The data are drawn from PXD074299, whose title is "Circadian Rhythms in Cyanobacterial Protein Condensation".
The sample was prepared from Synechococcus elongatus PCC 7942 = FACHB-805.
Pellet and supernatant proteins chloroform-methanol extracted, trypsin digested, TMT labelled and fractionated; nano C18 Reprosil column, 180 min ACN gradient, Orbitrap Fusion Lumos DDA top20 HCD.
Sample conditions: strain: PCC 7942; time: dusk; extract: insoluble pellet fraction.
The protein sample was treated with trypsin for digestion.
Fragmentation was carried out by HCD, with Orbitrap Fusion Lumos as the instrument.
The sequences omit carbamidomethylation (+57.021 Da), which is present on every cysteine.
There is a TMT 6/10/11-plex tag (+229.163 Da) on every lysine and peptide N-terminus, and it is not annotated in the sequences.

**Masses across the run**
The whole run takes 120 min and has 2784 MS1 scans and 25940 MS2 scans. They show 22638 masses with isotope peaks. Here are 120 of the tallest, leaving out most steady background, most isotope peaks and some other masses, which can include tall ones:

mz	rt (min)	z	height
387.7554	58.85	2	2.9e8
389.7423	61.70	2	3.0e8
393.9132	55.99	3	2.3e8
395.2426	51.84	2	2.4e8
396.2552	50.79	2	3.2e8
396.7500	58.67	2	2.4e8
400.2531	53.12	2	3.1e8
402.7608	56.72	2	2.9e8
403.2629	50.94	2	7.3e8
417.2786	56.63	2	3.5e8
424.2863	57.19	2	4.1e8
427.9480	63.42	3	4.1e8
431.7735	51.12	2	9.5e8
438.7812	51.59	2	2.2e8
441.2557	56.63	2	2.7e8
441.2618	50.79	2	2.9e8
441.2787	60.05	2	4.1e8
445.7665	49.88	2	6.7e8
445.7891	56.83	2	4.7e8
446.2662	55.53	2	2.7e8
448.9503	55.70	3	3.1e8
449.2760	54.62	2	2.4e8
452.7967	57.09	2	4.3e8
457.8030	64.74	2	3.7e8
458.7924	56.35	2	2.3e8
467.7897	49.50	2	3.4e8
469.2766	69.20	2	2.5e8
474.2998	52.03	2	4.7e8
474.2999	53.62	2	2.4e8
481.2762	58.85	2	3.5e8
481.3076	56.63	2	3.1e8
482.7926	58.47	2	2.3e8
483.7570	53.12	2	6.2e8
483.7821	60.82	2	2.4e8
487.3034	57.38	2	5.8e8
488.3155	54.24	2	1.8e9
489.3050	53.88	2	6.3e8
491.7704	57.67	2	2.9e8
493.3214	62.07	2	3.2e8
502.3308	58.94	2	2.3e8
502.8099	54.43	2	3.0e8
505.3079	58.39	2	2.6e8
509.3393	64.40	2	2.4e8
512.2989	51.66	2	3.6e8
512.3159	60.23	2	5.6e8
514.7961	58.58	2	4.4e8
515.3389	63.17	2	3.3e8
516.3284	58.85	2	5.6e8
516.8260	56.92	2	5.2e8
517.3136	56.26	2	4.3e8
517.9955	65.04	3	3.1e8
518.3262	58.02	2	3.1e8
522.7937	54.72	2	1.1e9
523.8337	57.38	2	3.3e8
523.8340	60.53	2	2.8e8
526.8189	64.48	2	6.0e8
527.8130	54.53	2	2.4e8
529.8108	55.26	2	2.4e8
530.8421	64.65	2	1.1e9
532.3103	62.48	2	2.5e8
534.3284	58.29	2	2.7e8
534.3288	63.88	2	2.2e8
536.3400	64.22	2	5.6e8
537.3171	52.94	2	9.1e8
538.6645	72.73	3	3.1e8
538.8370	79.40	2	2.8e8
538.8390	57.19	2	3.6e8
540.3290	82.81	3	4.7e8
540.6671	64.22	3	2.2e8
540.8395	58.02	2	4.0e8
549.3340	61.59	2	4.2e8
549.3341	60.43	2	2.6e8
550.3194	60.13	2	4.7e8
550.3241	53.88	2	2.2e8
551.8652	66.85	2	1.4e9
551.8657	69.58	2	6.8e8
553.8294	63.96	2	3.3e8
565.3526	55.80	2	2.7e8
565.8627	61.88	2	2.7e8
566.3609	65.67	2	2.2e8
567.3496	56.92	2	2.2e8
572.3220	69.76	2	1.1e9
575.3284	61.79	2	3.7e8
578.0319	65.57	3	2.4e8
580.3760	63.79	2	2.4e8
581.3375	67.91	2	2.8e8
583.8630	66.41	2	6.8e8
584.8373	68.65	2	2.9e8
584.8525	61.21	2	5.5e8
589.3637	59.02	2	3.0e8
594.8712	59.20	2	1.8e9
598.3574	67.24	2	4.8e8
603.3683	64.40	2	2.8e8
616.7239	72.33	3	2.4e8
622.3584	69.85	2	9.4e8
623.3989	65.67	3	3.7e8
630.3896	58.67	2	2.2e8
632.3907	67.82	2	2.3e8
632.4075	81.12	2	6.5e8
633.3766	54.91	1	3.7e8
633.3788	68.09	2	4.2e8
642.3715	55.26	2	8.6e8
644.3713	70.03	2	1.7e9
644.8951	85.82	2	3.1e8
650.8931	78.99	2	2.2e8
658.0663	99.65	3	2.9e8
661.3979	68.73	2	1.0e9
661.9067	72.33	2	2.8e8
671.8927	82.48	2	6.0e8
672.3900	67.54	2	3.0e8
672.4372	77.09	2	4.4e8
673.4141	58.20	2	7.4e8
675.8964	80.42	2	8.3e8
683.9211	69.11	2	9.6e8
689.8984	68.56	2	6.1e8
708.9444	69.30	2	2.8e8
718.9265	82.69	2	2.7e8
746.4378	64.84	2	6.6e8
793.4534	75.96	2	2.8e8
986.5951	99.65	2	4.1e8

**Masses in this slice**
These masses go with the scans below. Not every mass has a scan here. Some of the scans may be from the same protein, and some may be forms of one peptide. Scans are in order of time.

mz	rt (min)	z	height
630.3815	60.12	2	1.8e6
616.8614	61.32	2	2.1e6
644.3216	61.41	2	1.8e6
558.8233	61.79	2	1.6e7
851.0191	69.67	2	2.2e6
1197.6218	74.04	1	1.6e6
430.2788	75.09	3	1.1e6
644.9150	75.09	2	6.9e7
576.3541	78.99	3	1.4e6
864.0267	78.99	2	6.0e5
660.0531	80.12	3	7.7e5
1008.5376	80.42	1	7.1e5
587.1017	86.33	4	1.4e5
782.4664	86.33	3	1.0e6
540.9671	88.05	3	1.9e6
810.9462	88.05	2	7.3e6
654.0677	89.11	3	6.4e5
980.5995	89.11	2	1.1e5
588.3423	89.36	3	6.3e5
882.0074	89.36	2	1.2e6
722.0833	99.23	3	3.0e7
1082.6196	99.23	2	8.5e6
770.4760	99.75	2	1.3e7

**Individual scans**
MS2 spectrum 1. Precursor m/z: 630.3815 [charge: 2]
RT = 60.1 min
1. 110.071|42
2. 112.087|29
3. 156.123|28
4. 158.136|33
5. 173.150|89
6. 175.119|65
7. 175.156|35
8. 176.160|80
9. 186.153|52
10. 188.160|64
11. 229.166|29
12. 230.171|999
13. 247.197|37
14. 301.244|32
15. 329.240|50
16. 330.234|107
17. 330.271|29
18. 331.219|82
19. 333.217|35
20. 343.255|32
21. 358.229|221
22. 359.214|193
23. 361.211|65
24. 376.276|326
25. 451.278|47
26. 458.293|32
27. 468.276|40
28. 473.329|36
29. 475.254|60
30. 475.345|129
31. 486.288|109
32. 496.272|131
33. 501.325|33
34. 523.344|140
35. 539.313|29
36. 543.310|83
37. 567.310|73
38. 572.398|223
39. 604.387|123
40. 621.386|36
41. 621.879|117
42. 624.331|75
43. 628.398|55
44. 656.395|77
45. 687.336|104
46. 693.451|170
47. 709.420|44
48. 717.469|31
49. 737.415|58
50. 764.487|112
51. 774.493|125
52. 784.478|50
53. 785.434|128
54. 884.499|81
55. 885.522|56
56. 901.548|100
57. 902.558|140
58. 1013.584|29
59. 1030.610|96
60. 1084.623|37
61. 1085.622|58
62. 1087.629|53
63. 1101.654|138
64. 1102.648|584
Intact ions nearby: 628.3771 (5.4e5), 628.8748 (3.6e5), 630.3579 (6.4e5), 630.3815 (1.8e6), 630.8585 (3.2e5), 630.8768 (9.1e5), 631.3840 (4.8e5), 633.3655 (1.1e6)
Peak identities:
  110.07 Imm-H
  230.17 tag ion
  331.22 a1
  359.21 b1
  376.28 y1
  451.28 y6^2
  468.28 a2
  496.27 b2
  523.34 y2
  539.31 a3
  567.31 b3
  624.33 b4
  693.45 y4
  709.42 a5
  737.42 b5
  764.49 y5
  901.55 y6
Suggested sequence: EHAGIFK
Probability correct: 0.99
Protein: Rubrerythrin (Synpcc7942_1649, Q31MP0)
Probably co-isolated: QQGIEVK, charge 2, m/z 630.39; its peaks: y2 475.35, b2 486.29, b3 543.31, y3 604.39, b4 656.40, y4 717.47, y5 774.49, b5 785.43, b6 884.50, y6 902.56

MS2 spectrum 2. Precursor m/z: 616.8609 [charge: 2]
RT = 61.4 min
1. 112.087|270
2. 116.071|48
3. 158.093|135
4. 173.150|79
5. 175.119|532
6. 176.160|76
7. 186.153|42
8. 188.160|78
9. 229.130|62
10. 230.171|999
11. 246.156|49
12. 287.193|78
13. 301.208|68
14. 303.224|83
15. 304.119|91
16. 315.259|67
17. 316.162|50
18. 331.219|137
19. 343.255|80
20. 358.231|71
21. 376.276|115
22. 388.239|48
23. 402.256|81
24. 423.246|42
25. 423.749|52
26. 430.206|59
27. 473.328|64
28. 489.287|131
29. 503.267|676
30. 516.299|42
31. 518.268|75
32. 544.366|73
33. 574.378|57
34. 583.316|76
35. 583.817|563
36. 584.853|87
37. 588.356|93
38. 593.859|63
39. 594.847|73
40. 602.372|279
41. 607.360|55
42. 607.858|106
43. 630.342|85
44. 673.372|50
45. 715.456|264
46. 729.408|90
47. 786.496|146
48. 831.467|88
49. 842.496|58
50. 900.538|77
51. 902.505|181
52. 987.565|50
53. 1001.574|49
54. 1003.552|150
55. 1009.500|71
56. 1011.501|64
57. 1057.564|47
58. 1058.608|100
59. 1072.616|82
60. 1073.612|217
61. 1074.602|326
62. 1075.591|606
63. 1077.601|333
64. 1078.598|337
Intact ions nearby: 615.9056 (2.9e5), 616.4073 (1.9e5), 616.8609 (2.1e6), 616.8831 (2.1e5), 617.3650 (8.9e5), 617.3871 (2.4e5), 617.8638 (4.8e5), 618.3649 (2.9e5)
Peak identities:
  112.09 Imm-R-NH3
  158.09 y1-NH3
  175.12 y1
  229.13 y2-NH3
  230.17 tag ion
  246.16 y2
  303.22 a1
  316.16 y3-NH3
  331.22 b1
  402.26 b2
  430.21 y4-NH3
  489.29 b3
  518.27 y5
  574.38 a4
  602.37 b4
  607.86 prec-H2O^2
  715.46 b5
  786.50 b6
  831.47 y8
  900.54 b7
  902.51 y9
  987.57 b8
  1058.61 b9
Suggested sequence: TASLLANSAR
Probability correct: 0.99
Protein: Trans-hexaprenyltranstransferase (Synpcc7942_2362, Q31KM7)

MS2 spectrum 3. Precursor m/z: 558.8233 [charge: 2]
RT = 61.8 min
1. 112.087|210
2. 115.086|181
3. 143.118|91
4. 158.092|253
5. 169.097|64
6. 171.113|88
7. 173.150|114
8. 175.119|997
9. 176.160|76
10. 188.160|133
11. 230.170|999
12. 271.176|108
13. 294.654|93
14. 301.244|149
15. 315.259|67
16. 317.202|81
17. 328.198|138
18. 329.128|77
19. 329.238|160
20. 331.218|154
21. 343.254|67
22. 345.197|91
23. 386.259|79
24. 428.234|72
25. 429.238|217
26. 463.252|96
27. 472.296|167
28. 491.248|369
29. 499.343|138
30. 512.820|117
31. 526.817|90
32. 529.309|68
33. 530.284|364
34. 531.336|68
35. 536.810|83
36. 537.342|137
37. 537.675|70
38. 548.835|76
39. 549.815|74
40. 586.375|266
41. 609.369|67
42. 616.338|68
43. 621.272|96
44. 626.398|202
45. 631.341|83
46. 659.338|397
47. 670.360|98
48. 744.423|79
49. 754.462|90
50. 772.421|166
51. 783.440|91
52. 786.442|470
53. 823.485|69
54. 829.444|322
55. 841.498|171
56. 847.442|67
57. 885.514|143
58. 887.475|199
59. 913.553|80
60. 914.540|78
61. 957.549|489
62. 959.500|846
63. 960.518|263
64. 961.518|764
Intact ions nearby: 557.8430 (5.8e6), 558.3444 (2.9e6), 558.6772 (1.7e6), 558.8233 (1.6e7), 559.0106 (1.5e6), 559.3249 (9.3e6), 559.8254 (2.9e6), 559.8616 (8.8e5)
Peak identities:
  112.09 Imm-R-NH3
  158.09 y1-NH3
  175.12 y1
  230.17 tag ion
  271.18 y2-NH3
  328.20 y3-NH3
  329.13 int. CPA
  331.22 b1
  463.25 a2
  491.25 b2
  549.82 prec-H2O^2
  609.37 y6-NH3
  626.40 y6
  631.34 a4
  659.34 b4
  744.42 a5
  772.42 b5
  829.44 b6
Suggested sequence: TCPAIGLR
Probability correct: 0.99
Protein: Malonyl CoA-acyl carrier protein transacylase (Synpcc7942_1456, Q31N83)
Probably co-isolated: VGLSPASVR, charge 2, m/z 557.84; its peaks: b2 386.26, b3 499.34, y5 529.31, b4 586.38, y6 616.34, b6 754.46, y8 786.44, b7 841.50

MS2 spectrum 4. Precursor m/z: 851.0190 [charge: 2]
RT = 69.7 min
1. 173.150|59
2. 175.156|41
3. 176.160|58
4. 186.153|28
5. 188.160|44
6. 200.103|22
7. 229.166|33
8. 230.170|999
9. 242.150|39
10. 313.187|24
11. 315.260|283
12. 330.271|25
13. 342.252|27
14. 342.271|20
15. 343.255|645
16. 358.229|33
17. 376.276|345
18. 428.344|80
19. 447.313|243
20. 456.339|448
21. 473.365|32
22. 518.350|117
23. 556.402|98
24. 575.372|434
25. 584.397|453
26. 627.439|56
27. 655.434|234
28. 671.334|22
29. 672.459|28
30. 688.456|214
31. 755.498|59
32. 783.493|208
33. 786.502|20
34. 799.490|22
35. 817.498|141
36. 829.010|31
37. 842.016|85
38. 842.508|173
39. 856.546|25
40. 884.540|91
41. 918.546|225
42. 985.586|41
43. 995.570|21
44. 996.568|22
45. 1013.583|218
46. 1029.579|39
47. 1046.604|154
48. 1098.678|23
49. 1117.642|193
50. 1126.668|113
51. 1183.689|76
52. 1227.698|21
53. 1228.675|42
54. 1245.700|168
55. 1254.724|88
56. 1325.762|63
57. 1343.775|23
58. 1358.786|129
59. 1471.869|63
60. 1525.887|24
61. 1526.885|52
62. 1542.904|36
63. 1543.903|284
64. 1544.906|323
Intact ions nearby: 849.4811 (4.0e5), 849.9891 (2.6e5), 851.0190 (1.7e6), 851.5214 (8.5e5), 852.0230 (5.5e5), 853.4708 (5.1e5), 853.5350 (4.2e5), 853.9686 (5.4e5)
Peak identities:
  200.10 int. QA
  230.17 tag ion
  242.15 int. LQ
  313.19 int. LQA
  315.26 a1
  343.26 b1
  376.28 y1
  428.34 a2
  447.31 y2
  456.34 b2
  518.35 y3
  556.40 a3
  575.37 y4
  584.40 b3
  627.44 a4
  655.43 b4
  688.46 y5
  755.50 a5
  783.49 b5
  799.49 y6-H2O
  817.50 y6
  842.02 prec-H2O^2
  842.51 prec-NH3^2
  856.55 a6
  884.54 b6
  918.55 y7
  985.59 a7
  995.57 b7-H2O
  996.57 b7-H2O M+1
  1013.58 b7
  1029.58 y8-NH3
  1046.60 y8
  1098.68 a8
  1117.64 y9
  1126.67 b8
  1183.69 b9
  1227.70 y10-H2O
  1228.68 y10-NH3
  1245.70 y10
  1254.72 b10
  1325.76 b11
  1358.79 y11
Suggested sequence: LLQAQTEIGAAK
Probability correct: 0.99
Protein: Guanylate kinase (gmk, Q8KPQ7)

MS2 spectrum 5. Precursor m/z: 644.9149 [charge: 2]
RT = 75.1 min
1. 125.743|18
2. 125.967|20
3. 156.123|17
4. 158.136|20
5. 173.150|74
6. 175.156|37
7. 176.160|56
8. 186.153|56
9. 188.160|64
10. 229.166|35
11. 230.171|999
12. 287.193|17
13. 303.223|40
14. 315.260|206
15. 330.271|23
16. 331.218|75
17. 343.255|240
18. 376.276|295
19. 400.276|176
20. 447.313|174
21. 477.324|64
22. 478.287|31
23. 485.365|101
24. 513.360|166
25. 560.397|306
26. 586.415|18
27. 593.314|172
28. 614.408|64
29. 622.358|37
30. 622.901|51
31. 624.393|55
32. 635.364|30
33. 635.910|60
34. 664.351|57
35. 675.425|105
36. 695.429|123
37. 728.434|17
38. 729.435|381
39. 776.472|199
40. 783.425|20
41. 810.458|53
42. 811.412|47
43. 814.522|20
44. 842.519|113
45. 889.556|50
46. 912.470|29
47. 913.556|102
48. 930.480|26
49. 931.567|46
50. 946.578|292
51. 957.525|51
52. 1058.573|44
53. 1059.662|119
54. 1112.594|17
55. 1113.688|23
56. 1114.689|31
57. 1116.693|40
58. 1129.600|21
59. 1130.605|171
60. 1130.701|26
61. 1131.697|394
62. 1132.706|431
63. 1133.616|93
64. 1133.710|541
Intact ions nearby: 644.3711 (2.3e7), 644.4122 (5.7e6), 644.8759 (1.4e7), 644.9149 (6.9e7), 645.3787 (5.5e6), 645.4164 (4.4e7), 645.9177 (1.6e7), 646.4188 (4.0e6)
Peak identities:
  230.17 tag ion
  315.26 a1
  343.26 b1
  376.28 y1
  400.28 b2
  447.31 y2
  485.37 a3
  513.36 b3
  560.40 y3
  586.42 a4
  614.41 b4
  635.91 prec-H2O^2
  675.43 y4
  729.44 b5
  776.47 y5
  814.52 a6
  842.52 b6
  889.56 y6
  913.56 b7
  946.58 y7
Suggested sequence: LGLTDLAK
Probability correct: 0.99
Protein: Rubrerythrin (Synpcc7942_1649, Q31MP0)
Probably co-isolated: TFDAFTK, charge 2, m/z 644.37; its peaks: y2 477.32, b2 478.29, b3 593.31, y3 624.39, b4 664.35, y4 695.43, y5 810.46, b5 811.41, b6 912.47, y6 957.53

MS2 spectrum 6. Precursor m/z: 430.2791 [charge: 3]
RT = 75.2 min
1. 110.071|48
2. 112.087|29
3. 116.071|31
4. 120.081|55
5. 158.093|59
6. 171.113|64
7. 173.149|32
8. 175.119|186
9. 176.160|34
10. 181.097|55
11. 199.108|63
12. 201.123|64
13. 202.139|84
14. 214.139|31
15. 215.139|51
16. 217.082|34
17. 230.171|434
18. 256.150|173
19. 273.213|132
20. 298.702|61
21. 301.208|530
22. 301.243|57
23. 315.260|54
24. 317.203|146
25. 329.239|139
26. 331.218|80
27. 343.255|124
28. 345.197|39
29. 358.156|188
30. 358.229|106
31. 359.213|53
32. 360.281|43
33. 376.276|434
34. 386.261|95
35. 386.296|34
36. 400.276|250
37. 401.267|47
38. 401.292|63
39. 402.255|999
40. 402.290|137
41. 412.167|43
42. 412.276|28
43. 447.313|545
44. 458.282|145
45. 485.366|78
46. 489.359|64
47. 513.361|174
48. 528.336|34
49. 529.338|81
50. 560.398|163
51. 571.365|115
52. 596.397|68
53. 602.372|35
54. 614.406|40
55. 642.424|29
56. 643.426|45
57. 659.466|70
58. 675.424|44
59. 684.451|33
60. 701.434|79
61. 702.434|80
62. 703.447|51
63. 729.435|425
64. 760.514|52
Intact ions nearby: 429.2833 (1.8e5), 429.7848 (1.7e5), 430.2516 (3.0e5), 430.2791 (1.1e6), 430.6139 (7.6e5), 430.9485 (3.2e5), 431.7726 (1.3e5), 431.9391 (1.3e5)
Same neutral mass as scan 5, in a different charge state and at about the same time. Recurring here: that scan's b2, b3, b4, b5, y1, y2, y3 and y4.
Peak identities:
  230.17 tag ion
  315.26 a1
  343.26 b1
  376.28 y1
  400.28 b2
  447.31 y2
  485.37 a3
  513.36 b3
  560.40 y3
  596.40 b4-H2O
  614.41 b4
  675.42 y4
  701.43 a5
  729.44 b5
Suggested sequence: LGLTDLAK
Probability correct: 0.99
Protein: Rubrerythrin (Synpcc7942_1649, Q31MP0)

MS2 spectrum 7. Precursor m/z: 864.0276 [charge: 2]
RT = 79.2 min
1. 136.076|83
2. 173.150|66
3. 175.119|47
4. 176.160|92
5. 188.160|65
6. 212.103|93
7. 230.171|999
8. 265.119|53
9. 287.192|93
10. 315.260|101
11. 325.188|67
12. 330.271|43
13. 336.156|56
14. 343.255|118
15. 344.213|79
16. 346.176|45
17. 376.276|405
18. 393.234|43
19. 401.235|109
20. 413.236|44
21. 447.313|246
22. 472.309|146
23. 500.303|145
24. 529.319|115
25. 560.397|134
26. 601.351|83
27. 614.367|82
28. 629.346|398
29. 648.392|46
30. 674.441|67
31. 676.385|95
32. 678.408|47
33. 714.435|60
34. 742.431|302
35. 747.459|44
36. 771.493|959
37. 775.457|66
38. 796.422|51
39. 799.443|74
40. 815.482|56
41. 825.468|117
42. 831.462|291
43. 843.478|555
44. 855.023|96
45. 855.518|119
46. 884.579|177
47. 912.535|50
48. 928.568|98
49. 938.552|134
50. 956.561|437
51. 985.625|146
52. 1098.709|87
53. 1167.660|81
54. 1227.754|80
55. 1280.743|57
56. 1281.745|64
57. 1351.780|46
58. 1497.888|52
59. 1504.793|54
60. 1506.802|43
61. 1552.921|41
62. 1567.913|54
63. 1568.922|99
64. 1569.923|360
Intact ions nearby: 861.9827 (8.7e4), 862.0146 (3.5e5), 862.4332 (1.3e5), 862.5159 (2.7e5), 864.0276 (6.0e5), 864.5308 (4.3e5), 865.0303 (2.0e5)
Peak identities:
  212.10 int. PN
  230.17 tag ion
  287.19 b1
  325.19 int. LPN
  344.21 b2
  376.28 y1
  401.24 b3
  447.31 y2
  472.31 a4
  500.30 b4
  560.40 y3
  601.35 a5
  629.35 b5
  674.44 y4
  714.44 a6
  742.43 b6
  771.49 y5
  815.48 a7
  825.47 b7-H2O
  843.48 b7
  855.02 prec-H2O^2
  855.52 prec-NH3^2
  884.58 y6
  928.57 a8
  938.55 b8-H2O
  956.56 b8
  985.63 y7
  1098.71 y8
  1167.66 b10
  1227.75 y9
  1280.74 b11
  1281.75 b11 M+1
  1351.78 b12
Suggested sequence: GGGVELTLPNLAK
Probability correct: 0.99
Protein: UDP-glucose:tetrahydrobiopterin glucosyltransferase (Synpcc7942_1918, Q31LX1)

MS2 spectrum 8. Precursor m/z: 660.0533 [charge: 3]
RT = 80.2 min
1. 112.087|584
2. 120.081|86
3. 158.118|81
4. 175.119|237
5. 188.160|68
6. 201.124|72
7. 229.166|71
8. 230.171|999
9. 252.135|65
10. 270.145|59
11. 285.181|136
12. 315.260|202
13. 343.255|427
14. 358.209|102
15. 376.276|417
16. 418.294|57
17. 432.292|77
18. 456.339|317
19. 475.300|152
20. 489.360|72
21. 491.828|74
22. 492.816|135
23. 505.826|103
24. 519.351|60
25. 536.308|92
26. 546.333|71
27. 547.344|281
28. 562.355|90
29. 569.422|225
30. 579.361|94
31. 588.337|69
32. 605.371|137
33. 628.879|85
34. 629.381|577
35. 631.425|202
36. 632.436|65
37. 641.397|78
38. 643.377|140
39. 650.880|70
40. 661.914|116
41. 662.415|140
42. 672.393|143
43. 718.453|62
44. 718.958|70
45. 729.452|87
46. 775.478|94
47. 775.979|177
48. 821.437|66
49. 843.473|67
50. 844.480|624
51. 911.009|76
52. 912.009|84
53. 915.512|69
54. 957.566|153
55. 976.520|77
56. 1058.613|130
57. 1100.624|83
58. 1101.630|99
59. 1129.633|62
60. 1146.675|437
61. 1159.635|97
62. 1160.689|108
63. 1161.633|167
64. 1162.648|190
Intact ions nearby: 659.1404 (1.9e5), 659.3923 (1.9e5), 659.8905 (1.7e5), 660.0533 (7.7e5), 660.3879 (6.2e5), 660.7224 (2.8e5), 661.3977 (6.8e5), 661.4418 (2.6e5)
Peak identities:
  120.08 Imm-F
  230.17 tag ion
  376.28 y1
  432.29 b3^2
  505.83 b4^2
  536.31 y2
  579.36 b5^2
  672.39 b7^2
  821.44 y5
Suggested sequence: KYLFFADVCK
Probability correct: 0.90
Protein: Rubrerythrin (Synpcc7942_1649, Q31MP0)

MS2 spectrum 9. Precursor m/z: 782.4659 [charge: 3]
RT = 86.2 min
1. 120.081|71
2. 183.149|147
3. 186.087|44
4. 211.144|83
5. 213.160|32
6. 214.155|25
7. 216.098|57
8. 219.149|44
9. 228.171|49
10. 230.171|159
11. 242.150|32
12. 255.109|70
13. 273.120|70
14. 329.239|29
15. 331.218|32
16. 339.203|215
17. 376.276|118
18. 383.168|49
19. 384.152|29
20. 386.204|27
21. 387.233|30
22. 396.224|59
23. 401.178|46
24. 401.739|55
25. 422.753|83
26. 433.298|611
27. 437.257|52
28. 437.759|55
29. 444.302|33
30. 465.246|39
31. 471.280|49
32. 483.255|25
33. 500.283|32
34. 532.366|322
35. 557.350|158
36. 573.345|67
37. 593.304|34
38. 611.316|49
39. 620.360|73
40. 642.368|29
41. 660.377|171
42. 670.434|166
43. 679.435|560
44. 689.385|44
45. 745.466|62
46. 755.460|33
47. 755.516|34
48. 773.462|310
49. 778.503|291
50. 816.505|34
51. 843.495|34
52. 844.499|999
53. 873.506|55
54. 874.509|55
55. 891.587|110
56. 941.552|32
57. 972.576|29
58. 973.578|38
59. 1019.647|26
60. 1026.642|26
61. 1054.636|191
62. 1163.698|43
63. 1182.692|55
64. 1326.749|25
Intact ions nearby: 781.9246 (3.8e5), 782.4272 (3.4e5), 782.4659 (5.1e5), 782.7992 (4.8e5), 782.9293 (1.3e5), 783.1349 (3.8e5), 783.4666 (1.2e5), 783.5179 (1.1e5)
Peak identities:
  120.08 Imm-F
  183.15 int. PI-CO
  186.09 int. QG
  211.14 int. PI
  213.16 int. LV
  214.16 int. IQ-CO
  216.10 int. SQ
  230.17 tag ion
  242.15 int. IQ
  255.11 int. QGS-H2O
  273.12 int. QGS
  331.22 b1
  339.20 int. PIQ
  376.28 y1
  386.20 int. IQGS
  396.22 int. PIQG
  401.18 int. QGSQ
  433.30 y2
  444.30 b2
  483.26 int. PIQGS
  532.37 y3
  573.35 b3
  611.32 int. PIQGSQ
  642.37 b4-H2O
  660.38 b4
  679.44 y4
  745.47 a5
  773.46 b5
  778.50 y5
  816.51 a6
  844.50 b6
  891.59 y6
  941.55 b7
  1019.65 y7
  1026.64 a8
  1054.64 b8
  1163.70 y9
  1182.69 b9
  1326.75 b11
Suggested sequence: TIESLAPIQGSQLVFVGK
Probability correct: 0.99
Protein: DUF3598 domain-containing protein (Synpcc7942_0574, Q31QR3)

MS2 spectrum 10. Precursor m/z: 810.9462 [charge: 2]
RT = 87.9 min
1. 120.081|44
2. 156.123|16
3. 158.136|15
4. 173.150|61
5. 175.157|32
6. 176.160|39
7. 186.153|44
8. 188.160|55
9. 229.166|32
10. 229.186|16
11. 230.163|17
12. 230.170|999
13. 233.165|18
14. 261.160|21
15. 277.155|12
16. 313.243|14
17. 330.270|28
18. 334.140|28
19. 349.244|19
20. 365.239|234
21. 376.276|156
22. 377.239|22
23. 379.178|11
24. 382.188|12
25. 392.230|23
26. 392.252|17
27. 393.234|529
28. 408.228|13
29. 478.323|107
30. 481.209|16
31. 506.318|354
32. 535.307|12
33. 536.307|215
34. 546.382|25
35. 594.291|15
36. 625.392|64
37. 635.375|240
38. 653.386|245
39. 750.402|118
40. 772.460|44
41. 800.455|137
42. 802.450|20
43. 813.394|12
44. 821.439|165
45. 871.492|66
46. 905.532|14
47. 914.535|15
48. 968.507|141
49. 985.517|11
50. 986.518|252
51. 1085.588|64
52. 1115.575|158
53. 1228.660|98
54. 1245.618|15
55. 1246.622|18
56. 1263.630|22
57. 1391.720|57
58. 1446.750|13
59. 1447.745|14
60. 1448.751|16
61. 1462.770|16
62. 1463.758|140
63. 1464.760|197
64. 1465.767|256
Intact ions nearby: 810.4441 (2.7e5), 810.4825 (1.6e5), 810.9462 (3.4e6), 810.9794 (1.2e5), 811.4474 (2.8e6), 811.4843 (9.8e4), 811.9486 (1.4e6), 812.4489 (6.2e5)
Compared with scan 8, this peptide measures about 357.26 Da lighter. The peaks in common include that scan's y1, y2 and y5.
Peak identities:
  120.08 Imm-F
  230.17 tag ion
  233.17 int. LF-CO
  261.16 int. LF
  334.14 int. FAD
  365.24 a1
  376.28 y1
  393.23 b1
  408.23 int. LFF
  478.32 a2
  481.21 int. FFAD
  506.32 b2
  536.31 y2
  625.39 a3
  635.38 y3
  653.39 b3
  750.40 y4
  772.46 a4
  800.46 b4
  821.44 y5
  871.49 b5
  968.51 y6
  986.52 b6
  1085.59 b7
  1115.58 y7
  1228.66 y8
  1245.62 b8
  1246.62 b8 M+1
Suggested sequence: YLFFADVCK
Probability correct: 0.99
Protein: Rubrerythrin (Synpcc7942_1649, Q31MP0)

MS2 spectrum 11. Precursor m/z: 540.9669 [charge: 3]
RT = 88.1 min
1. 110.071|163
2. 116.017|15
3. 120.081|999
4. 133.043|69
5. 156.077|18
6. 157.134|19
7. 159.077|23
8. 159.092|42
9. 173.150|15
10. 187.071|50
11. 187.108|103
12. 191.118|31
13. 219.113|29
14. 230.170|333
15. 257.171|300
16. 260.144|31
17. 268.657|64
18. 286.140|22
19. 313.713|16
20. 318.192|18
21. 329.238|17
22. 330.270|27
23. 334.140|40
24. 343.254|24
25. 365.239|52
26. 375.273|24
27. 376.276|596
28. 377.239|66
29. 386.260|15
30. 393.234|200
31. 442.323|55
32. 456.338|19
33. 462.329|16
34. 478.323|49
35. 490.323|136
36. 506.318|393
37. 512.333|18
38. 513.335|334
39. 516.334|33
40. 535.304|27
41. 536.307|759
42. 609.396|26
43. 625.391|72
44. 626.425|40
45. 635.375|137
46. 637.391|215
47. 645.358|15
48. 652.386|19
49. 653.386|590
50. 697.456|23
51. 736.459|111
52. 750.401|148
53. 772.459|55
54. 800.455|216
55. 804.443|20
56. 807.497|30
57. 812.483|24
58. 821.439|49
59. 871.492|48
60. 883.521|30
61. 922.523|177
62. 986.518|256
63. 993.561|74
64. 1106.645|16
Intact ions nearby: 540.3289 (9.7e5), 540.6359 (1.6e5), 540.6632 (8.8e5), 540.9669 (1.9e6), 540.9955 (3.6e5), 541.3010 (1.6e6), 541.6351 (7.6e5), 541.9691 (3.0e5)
Same neutral mass as scan 10, in a different charge state and at about the same time. Shared peaks include scan 10's b4, b5, b6, y1, y2, y3, y4 and y5.
Peak identities:
  120.08 Imm-F
  133.04 Imm-C(cam)
  159.08 int. AD-CO
  187.07 int. AD
  191.12 int. FA-CO
  219.11 int. FA
  230.17 tag ion
  260.14 y2-NH3^2
  268.66 y2^2
  286.14 int. ADV
  318.19 y3^2
  334.14 int. FAD
  365.24 a1
  376.28 y1
  393.23 b1
  478.32 a2
  506.32 b2
  536.31 y2
  625.39 a3
  635.38 y3
  653.39 b3
  750.40 y4
  772.46 a4
  800.46 b4
  821.44 y5
  871.49 b5
  986.52 b6
Suggested sequence: YLFFADVCK
Probability correct: 0.99
Protein: Rubrerythrin (Synpcc7942_1649, Q31MP0)
Probably co-isolated: FLFVADAIHK, charge 3, m/z 540.33; its peaks: b2 490.32, y2 513.34, y3 626.43, b3 637.39, y4 697.46, b4 736.46, b5 807.50, y5 812.48, y6 883.52, b6 922.52, b7 993.56, b8 1106.65

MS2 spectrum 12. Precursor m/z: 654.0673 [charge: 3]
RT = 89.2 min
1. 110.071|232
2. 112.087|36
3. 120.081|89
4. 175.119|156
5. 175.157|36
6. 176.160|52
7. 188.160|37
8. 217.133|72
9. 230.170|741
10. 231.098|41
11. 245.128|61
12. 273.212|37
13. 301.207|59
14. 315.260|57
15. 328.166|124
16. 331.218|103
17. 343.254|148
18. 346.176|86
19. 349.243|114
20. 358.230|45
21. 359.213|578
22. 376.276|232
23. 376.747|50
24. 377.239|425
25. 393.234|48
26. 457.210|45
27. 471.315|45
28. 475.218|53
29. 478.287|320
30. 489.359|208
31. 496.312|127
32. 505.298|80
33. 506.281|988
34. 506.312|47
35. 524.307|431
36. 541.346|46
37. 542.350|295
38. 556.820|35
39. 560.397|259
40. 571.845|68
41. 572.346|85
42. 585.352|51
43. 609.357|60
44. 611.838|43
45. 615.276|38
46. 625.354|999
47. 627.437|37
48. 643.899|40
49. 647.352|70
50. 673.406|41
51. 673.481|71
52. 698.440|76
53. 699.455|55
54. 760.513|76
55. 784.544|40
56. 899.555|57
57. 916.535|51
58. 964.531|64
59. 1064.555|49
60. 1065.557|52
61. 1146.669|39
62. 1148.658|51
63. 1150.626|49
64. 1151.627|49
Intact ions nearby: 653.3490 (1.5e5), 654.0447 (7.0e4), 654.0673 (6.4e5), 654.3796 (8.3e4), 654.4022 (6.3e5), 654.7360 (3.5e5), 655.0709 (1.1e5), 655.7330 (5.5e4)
Peak identities:
  120.08 Imm-F
  230.17 tag ion
  358.23 b1
  376.28 y1
  471.32 b2
  489.36 y2
  542.35 b3
  560.40 y3
  673.48 y4
  760.51 y5
  899.56 b6
Suggested sequence: QIAIPFTEASLALK
Probability correct: 0.99
Protein: Uncharacterized protein (Synpcc7942_2376, Q31KL3)

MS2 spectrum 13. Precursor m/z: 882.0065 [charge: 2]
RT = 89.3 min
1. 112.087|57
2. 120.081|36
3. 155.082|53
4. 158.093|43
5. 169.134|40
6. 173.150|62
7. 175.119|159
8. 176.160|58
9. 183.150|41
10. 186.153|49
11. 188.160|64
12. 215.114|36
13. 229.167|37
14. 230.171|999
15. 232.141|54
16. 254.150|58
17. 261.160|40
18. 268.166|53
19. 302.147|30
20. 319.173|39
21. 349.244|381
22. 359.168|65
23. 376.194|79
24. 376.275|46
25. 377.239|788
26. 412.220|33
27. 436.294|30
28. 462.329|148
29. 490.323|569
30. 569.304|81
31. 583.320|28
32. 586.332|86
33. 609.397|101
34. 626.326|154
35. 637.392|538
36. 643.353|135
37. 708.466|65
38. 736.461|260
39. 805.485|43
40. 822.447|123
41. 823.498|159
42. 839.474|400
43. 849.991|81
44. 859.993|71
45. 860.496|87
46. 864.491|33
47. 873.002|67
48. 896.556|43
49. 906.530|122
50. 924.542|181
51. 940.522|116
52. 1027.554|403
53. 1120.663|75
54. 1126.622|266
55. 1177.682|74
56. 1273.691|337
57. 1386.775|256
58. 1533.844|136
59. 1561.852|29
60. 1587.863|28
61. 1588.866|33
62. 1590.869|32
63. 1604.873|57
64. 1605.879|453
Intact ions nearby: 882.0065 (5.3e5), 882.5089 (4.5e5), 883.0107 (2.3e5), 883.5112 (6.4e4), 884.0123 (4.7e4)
Peak identities:
  112.09 Imm-R-NH3
  120.08 Imm-F
  155.08 int. GP
  158.09 y1-NH3
  175.12 y1
  215.11 y2-NH3
  230.17 tag ion
  232.14 y2
  254.15 int. PVG
  261.16 int. LF
  268.17 int. GPL
  302.15 y3-NH3
  319.17 y3
  349.24 a1
  359.17 y4-NH3
  376.19 y4
  377.24 b1
  412.22 int. PLGSG
  462.33 a2
  490.32 b2
  569.30 y6-NH3
  586.33 y6
  609.40 a3
  626.33 y7-NH3
  637.39 b3
  643.35 y7
  708.47 a4
  736.46 b4
  805.49 b5-H2O
  822.45 y9-NH3
  823.50 b5
  839.47 y9
  873.00 prec-H2O^2
  896.56 a6
  906.53 b6-H2O
  924.54 b6
  940.52 y10
  1027.55 y11
  1120.66 b8
  1126.62 y12
  1177.68 b9
  1273.69 y13
  1386.78 y14
Suggested sequence: FLFVSTPVGPLGSGR
Probability correct: 0.99
Protein: UDP-glucose:tetrahydrobiopterin glucosyltransferase (Synpcc7942_1918, Q31LX1)

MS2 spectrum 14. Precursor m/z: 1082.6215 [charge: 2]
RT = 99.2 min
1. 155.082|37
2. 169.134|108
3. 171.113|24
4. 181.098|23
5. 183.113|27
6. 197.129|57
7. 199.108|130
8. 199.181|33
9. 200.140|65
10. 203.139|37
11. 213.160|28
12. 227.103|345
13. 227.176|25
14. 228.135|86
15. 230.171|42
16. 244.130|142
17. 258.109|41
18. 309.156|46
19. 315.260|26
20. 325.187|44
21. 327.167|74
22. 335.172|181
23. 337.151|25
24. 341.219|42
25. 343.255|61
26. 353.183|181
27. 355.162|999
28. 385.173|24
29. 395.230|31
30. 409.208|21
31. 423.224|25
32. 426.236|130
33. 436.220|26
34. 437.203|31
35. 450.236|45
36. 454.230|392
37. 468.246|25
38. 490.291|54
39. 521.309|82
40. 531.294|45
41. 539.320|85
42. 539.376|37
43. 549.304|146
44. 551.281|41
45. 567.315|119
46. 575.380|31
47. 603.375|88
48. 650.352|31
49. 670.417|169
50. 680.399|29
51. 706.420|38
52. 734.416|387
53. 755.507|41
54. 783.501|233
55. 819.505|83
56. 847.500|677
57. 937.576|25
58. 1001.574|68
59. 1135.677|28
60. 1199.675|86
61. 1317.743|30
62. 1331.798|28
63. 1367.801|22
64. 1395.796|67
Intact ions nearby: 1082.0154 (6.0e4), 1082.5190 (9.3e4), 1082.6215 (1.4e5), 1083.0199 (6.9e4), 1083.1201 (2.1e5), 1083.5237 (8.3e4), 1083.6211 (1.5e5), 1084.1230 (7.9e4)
Peak identities:
  203.14 y2
  230.17 tag ion
  315.26 a1
  337.15 int. PEQ-H2O
  341.22 int. QVL
  343.26 b1
  353.18 int. PGPT
  355.16 int. PEQ
  395.23 int. PTPV
  423.22 int. PVPE
  450.24 int. PGPTP
  454.23 int. VPEQ
  490.29 b2
  539.38 b3-CH4SO
  549.30 int. PGPTPV
  551.28 int. PVPEQ
  567.32 int. PEQVL
  575.38 a3
  603.38 b3
  650.35 int. PVPEQV
  670.42 b4-CH4SO
  680.40 int. PEQVLL
  706.42 a4
  734.42 b4
  783.50 b5-CH4SO
  819.51 a5
  847.50 b5
  937.58 b7-CH4SO
  1001.57 b7
  1135.68 b9-CH4SO
  1199.68 b9
  1317.74 y13
  1331.80 b11-CH4SO
  1367.80 a11
  1395.80 b11
Suggested sequence: LM[Oxidation]LMIPGPTPVPEQVLLA
Probability correct: 0.99
Protein: Serine--glyoxylate transaminase (Synpcc7942_0191, Q31RU6)

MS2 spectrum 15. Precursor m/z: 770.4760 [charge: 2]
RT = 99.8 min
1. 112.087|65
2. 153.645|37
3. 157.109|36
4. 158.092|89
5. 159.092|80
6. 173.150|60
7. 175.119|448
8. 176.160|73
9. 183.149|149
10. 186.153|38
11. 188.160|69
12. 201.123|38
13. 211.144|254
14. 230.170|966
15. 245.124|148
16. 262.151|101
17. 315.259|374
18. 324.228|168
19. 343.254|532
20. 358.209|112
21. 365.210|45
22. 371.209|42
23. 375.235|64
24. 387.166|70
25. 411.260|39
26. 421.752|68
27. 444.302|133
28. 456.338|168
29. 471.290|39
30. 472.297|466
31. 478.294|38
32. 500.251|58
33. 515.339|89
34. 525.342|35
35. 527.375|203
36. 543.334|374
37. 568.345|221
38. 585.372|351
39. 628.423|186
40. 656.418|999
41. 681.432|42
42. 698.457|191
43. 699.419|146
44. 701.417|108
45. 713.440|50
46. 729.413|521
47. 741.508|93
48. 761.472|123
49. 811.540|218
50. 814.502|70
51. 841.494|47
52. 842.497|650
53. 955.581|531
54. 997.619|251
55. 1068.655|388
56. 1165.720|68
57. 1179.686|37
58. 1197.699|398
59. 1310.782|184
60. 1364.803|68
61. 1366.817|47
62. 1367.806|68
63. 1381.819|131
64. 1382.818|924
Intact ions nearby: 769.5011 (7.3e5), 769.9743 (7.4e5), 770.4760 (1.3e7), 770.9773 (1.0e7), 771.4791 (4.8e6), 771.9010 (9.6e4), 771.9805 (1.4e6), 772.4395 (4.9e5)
Peak identities:
  112.09 Imm-R-NH3
  157.11 y1-H2O
  158.09 y1-NH3
  159.09 Imm-W
  175.12 y1
  183.15 int. LP-CO
  201.12 int. LS
  211.14 int. LP
  230.17 tag ion
  245.12 y2-NH3
  262.15 y2
  315.26 a1
  324.23 int. LLP
  343.25 b1
  358.21 y3-NH3
  371.21 int. AWL
  375.24 y3
  387.17 int. EAW
  411.26 int. PLLS
  444.30 a2
  471.29 y4-NH3
  472.30 b2
  500.25 int. EAWL
  515.34 a3
  543.33 b3
  568.35 y5-NH3
  585.37 y5
  681.43 y6-NH3
  698.46 y6
  701.42 a4
  729.41 b4
  761.47 prec-H2O^2
  811.54 y7
  814.50 a5
  842.50 b5
  955.58 b6
  997.62 y8
  1068.66 y9
  1165.72 b8
  1179.69 y10-H2O
  1197.70 y10
Suggested sequence: LEAWLLPLLSR
Probability correct: 0.99
Protein: UDP-glucose:tetrahydrobiopterin glucosyltransferase (Synpcc7942_1918, Q31LX1)

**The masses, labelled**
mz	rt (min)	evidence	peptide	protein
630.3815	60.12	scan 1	EHAGIFK	Rubrerythrin (Q31MP0)
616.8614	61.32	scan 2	TASLLANSAR	Trans-hexaprenyltranstransferase (Q31KM7)
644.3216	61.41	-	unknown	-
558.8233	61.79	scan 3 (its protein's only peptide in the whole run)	TCPAIGLR	Malonyl CoA-acyl carrier protein transacylase (Q31N83) (rests on one peptide)
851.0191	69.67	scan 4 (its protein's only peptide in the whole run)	LLQAQTEIGAAK	gmk (rests on one peptide)
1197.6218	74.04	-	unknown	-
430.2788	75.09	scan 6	LGLTDLAK	Rubrerythrin (Q31MP0)
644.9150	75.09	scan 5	LGLTDLAK	Rubrerythrin (Q31MP0)
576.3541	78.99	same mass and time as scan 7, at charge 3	GGGVELTLPNLAK	UDP-glucose:tetrahydrobiopterin glucosyltransferase (Q31LX1)
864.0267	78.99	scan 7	GGGVELTLPNLAK	UDP-glucose:tetrahydrobiopterin glucosyltransferase (Q31LX1)
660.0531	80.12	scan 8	KYLFFADVCK	Rubrerythrin (Q31MP0)
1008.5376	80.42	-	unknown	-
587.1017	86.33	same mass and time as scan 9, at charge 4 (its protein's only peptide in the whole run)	TIESLAPIQGSQLVFVGK	DUF3598 domain-containing protein (Q31QR3) (rests on one peptide)
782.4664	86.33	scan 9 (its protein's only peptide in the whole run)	TIESLAPIQGSQLVFVGK	DUF3598 domain-containing protein (Q31QR3) (rests on one peptide)
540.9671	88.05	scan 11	YLFFADVCK	Rubrerythrin (Q31MP0)
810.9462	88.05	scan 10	YLFFADVCK	Rubrerythrin (Q31MP0)
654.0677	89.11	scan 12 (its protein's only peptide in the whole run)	QIAIPFTEASLALK	Uncharacterized protein (Q31KL3) (rests on one peptide)
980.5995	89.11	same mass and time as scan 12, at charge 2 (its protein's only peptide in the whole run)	QIAIPFTEASLALK	Uncharacterized protein (Q31KL3) (rests on one peptide)
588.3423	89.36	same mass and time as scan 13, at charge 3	FLFVSTPVGPLGSGR	UDP-glucose:tetrahydrobiopterin glucosyltransferase (Q31LX1)
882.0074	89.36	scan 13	FLFVSTPVGPLGSGR	UDP-glucose:tetrahydrobiopterin glucosyltransferase (Q31LX1)
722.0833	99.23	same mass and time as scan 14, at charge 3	LM[Oxidation]LMIPGPTPVPEQVLLA	Serine--glyoxylate transaminase (Q31RU6)
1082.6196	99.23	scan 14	LM[Oxidation]LMIPGPTPVPEQVLLA	Serine--glyoxylate transaminase (Q31RU6)
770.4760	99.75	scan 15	LEAWLLPLLSR	UDP-glucose:tetrahydrobiopterin glucosyltransferase (Q31LX1)

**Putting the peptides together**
- Scans 1, 5, 6, 8, 10 and 11: 4 peptides of Rubrerythrin (Synpcc7942_1649, Q31MP0). These scans cover residues 25-34, 36-43 and 131-137 of its 238 residues.
- Scans 7, 13 and 15: 3 peptides of UDP-glucose:tetrahydrobiopterin glucosyltransferase (Synpcc7942_1918, Q31LX1). These scans cover residues 6-33 and 345-355 of its 359 residues.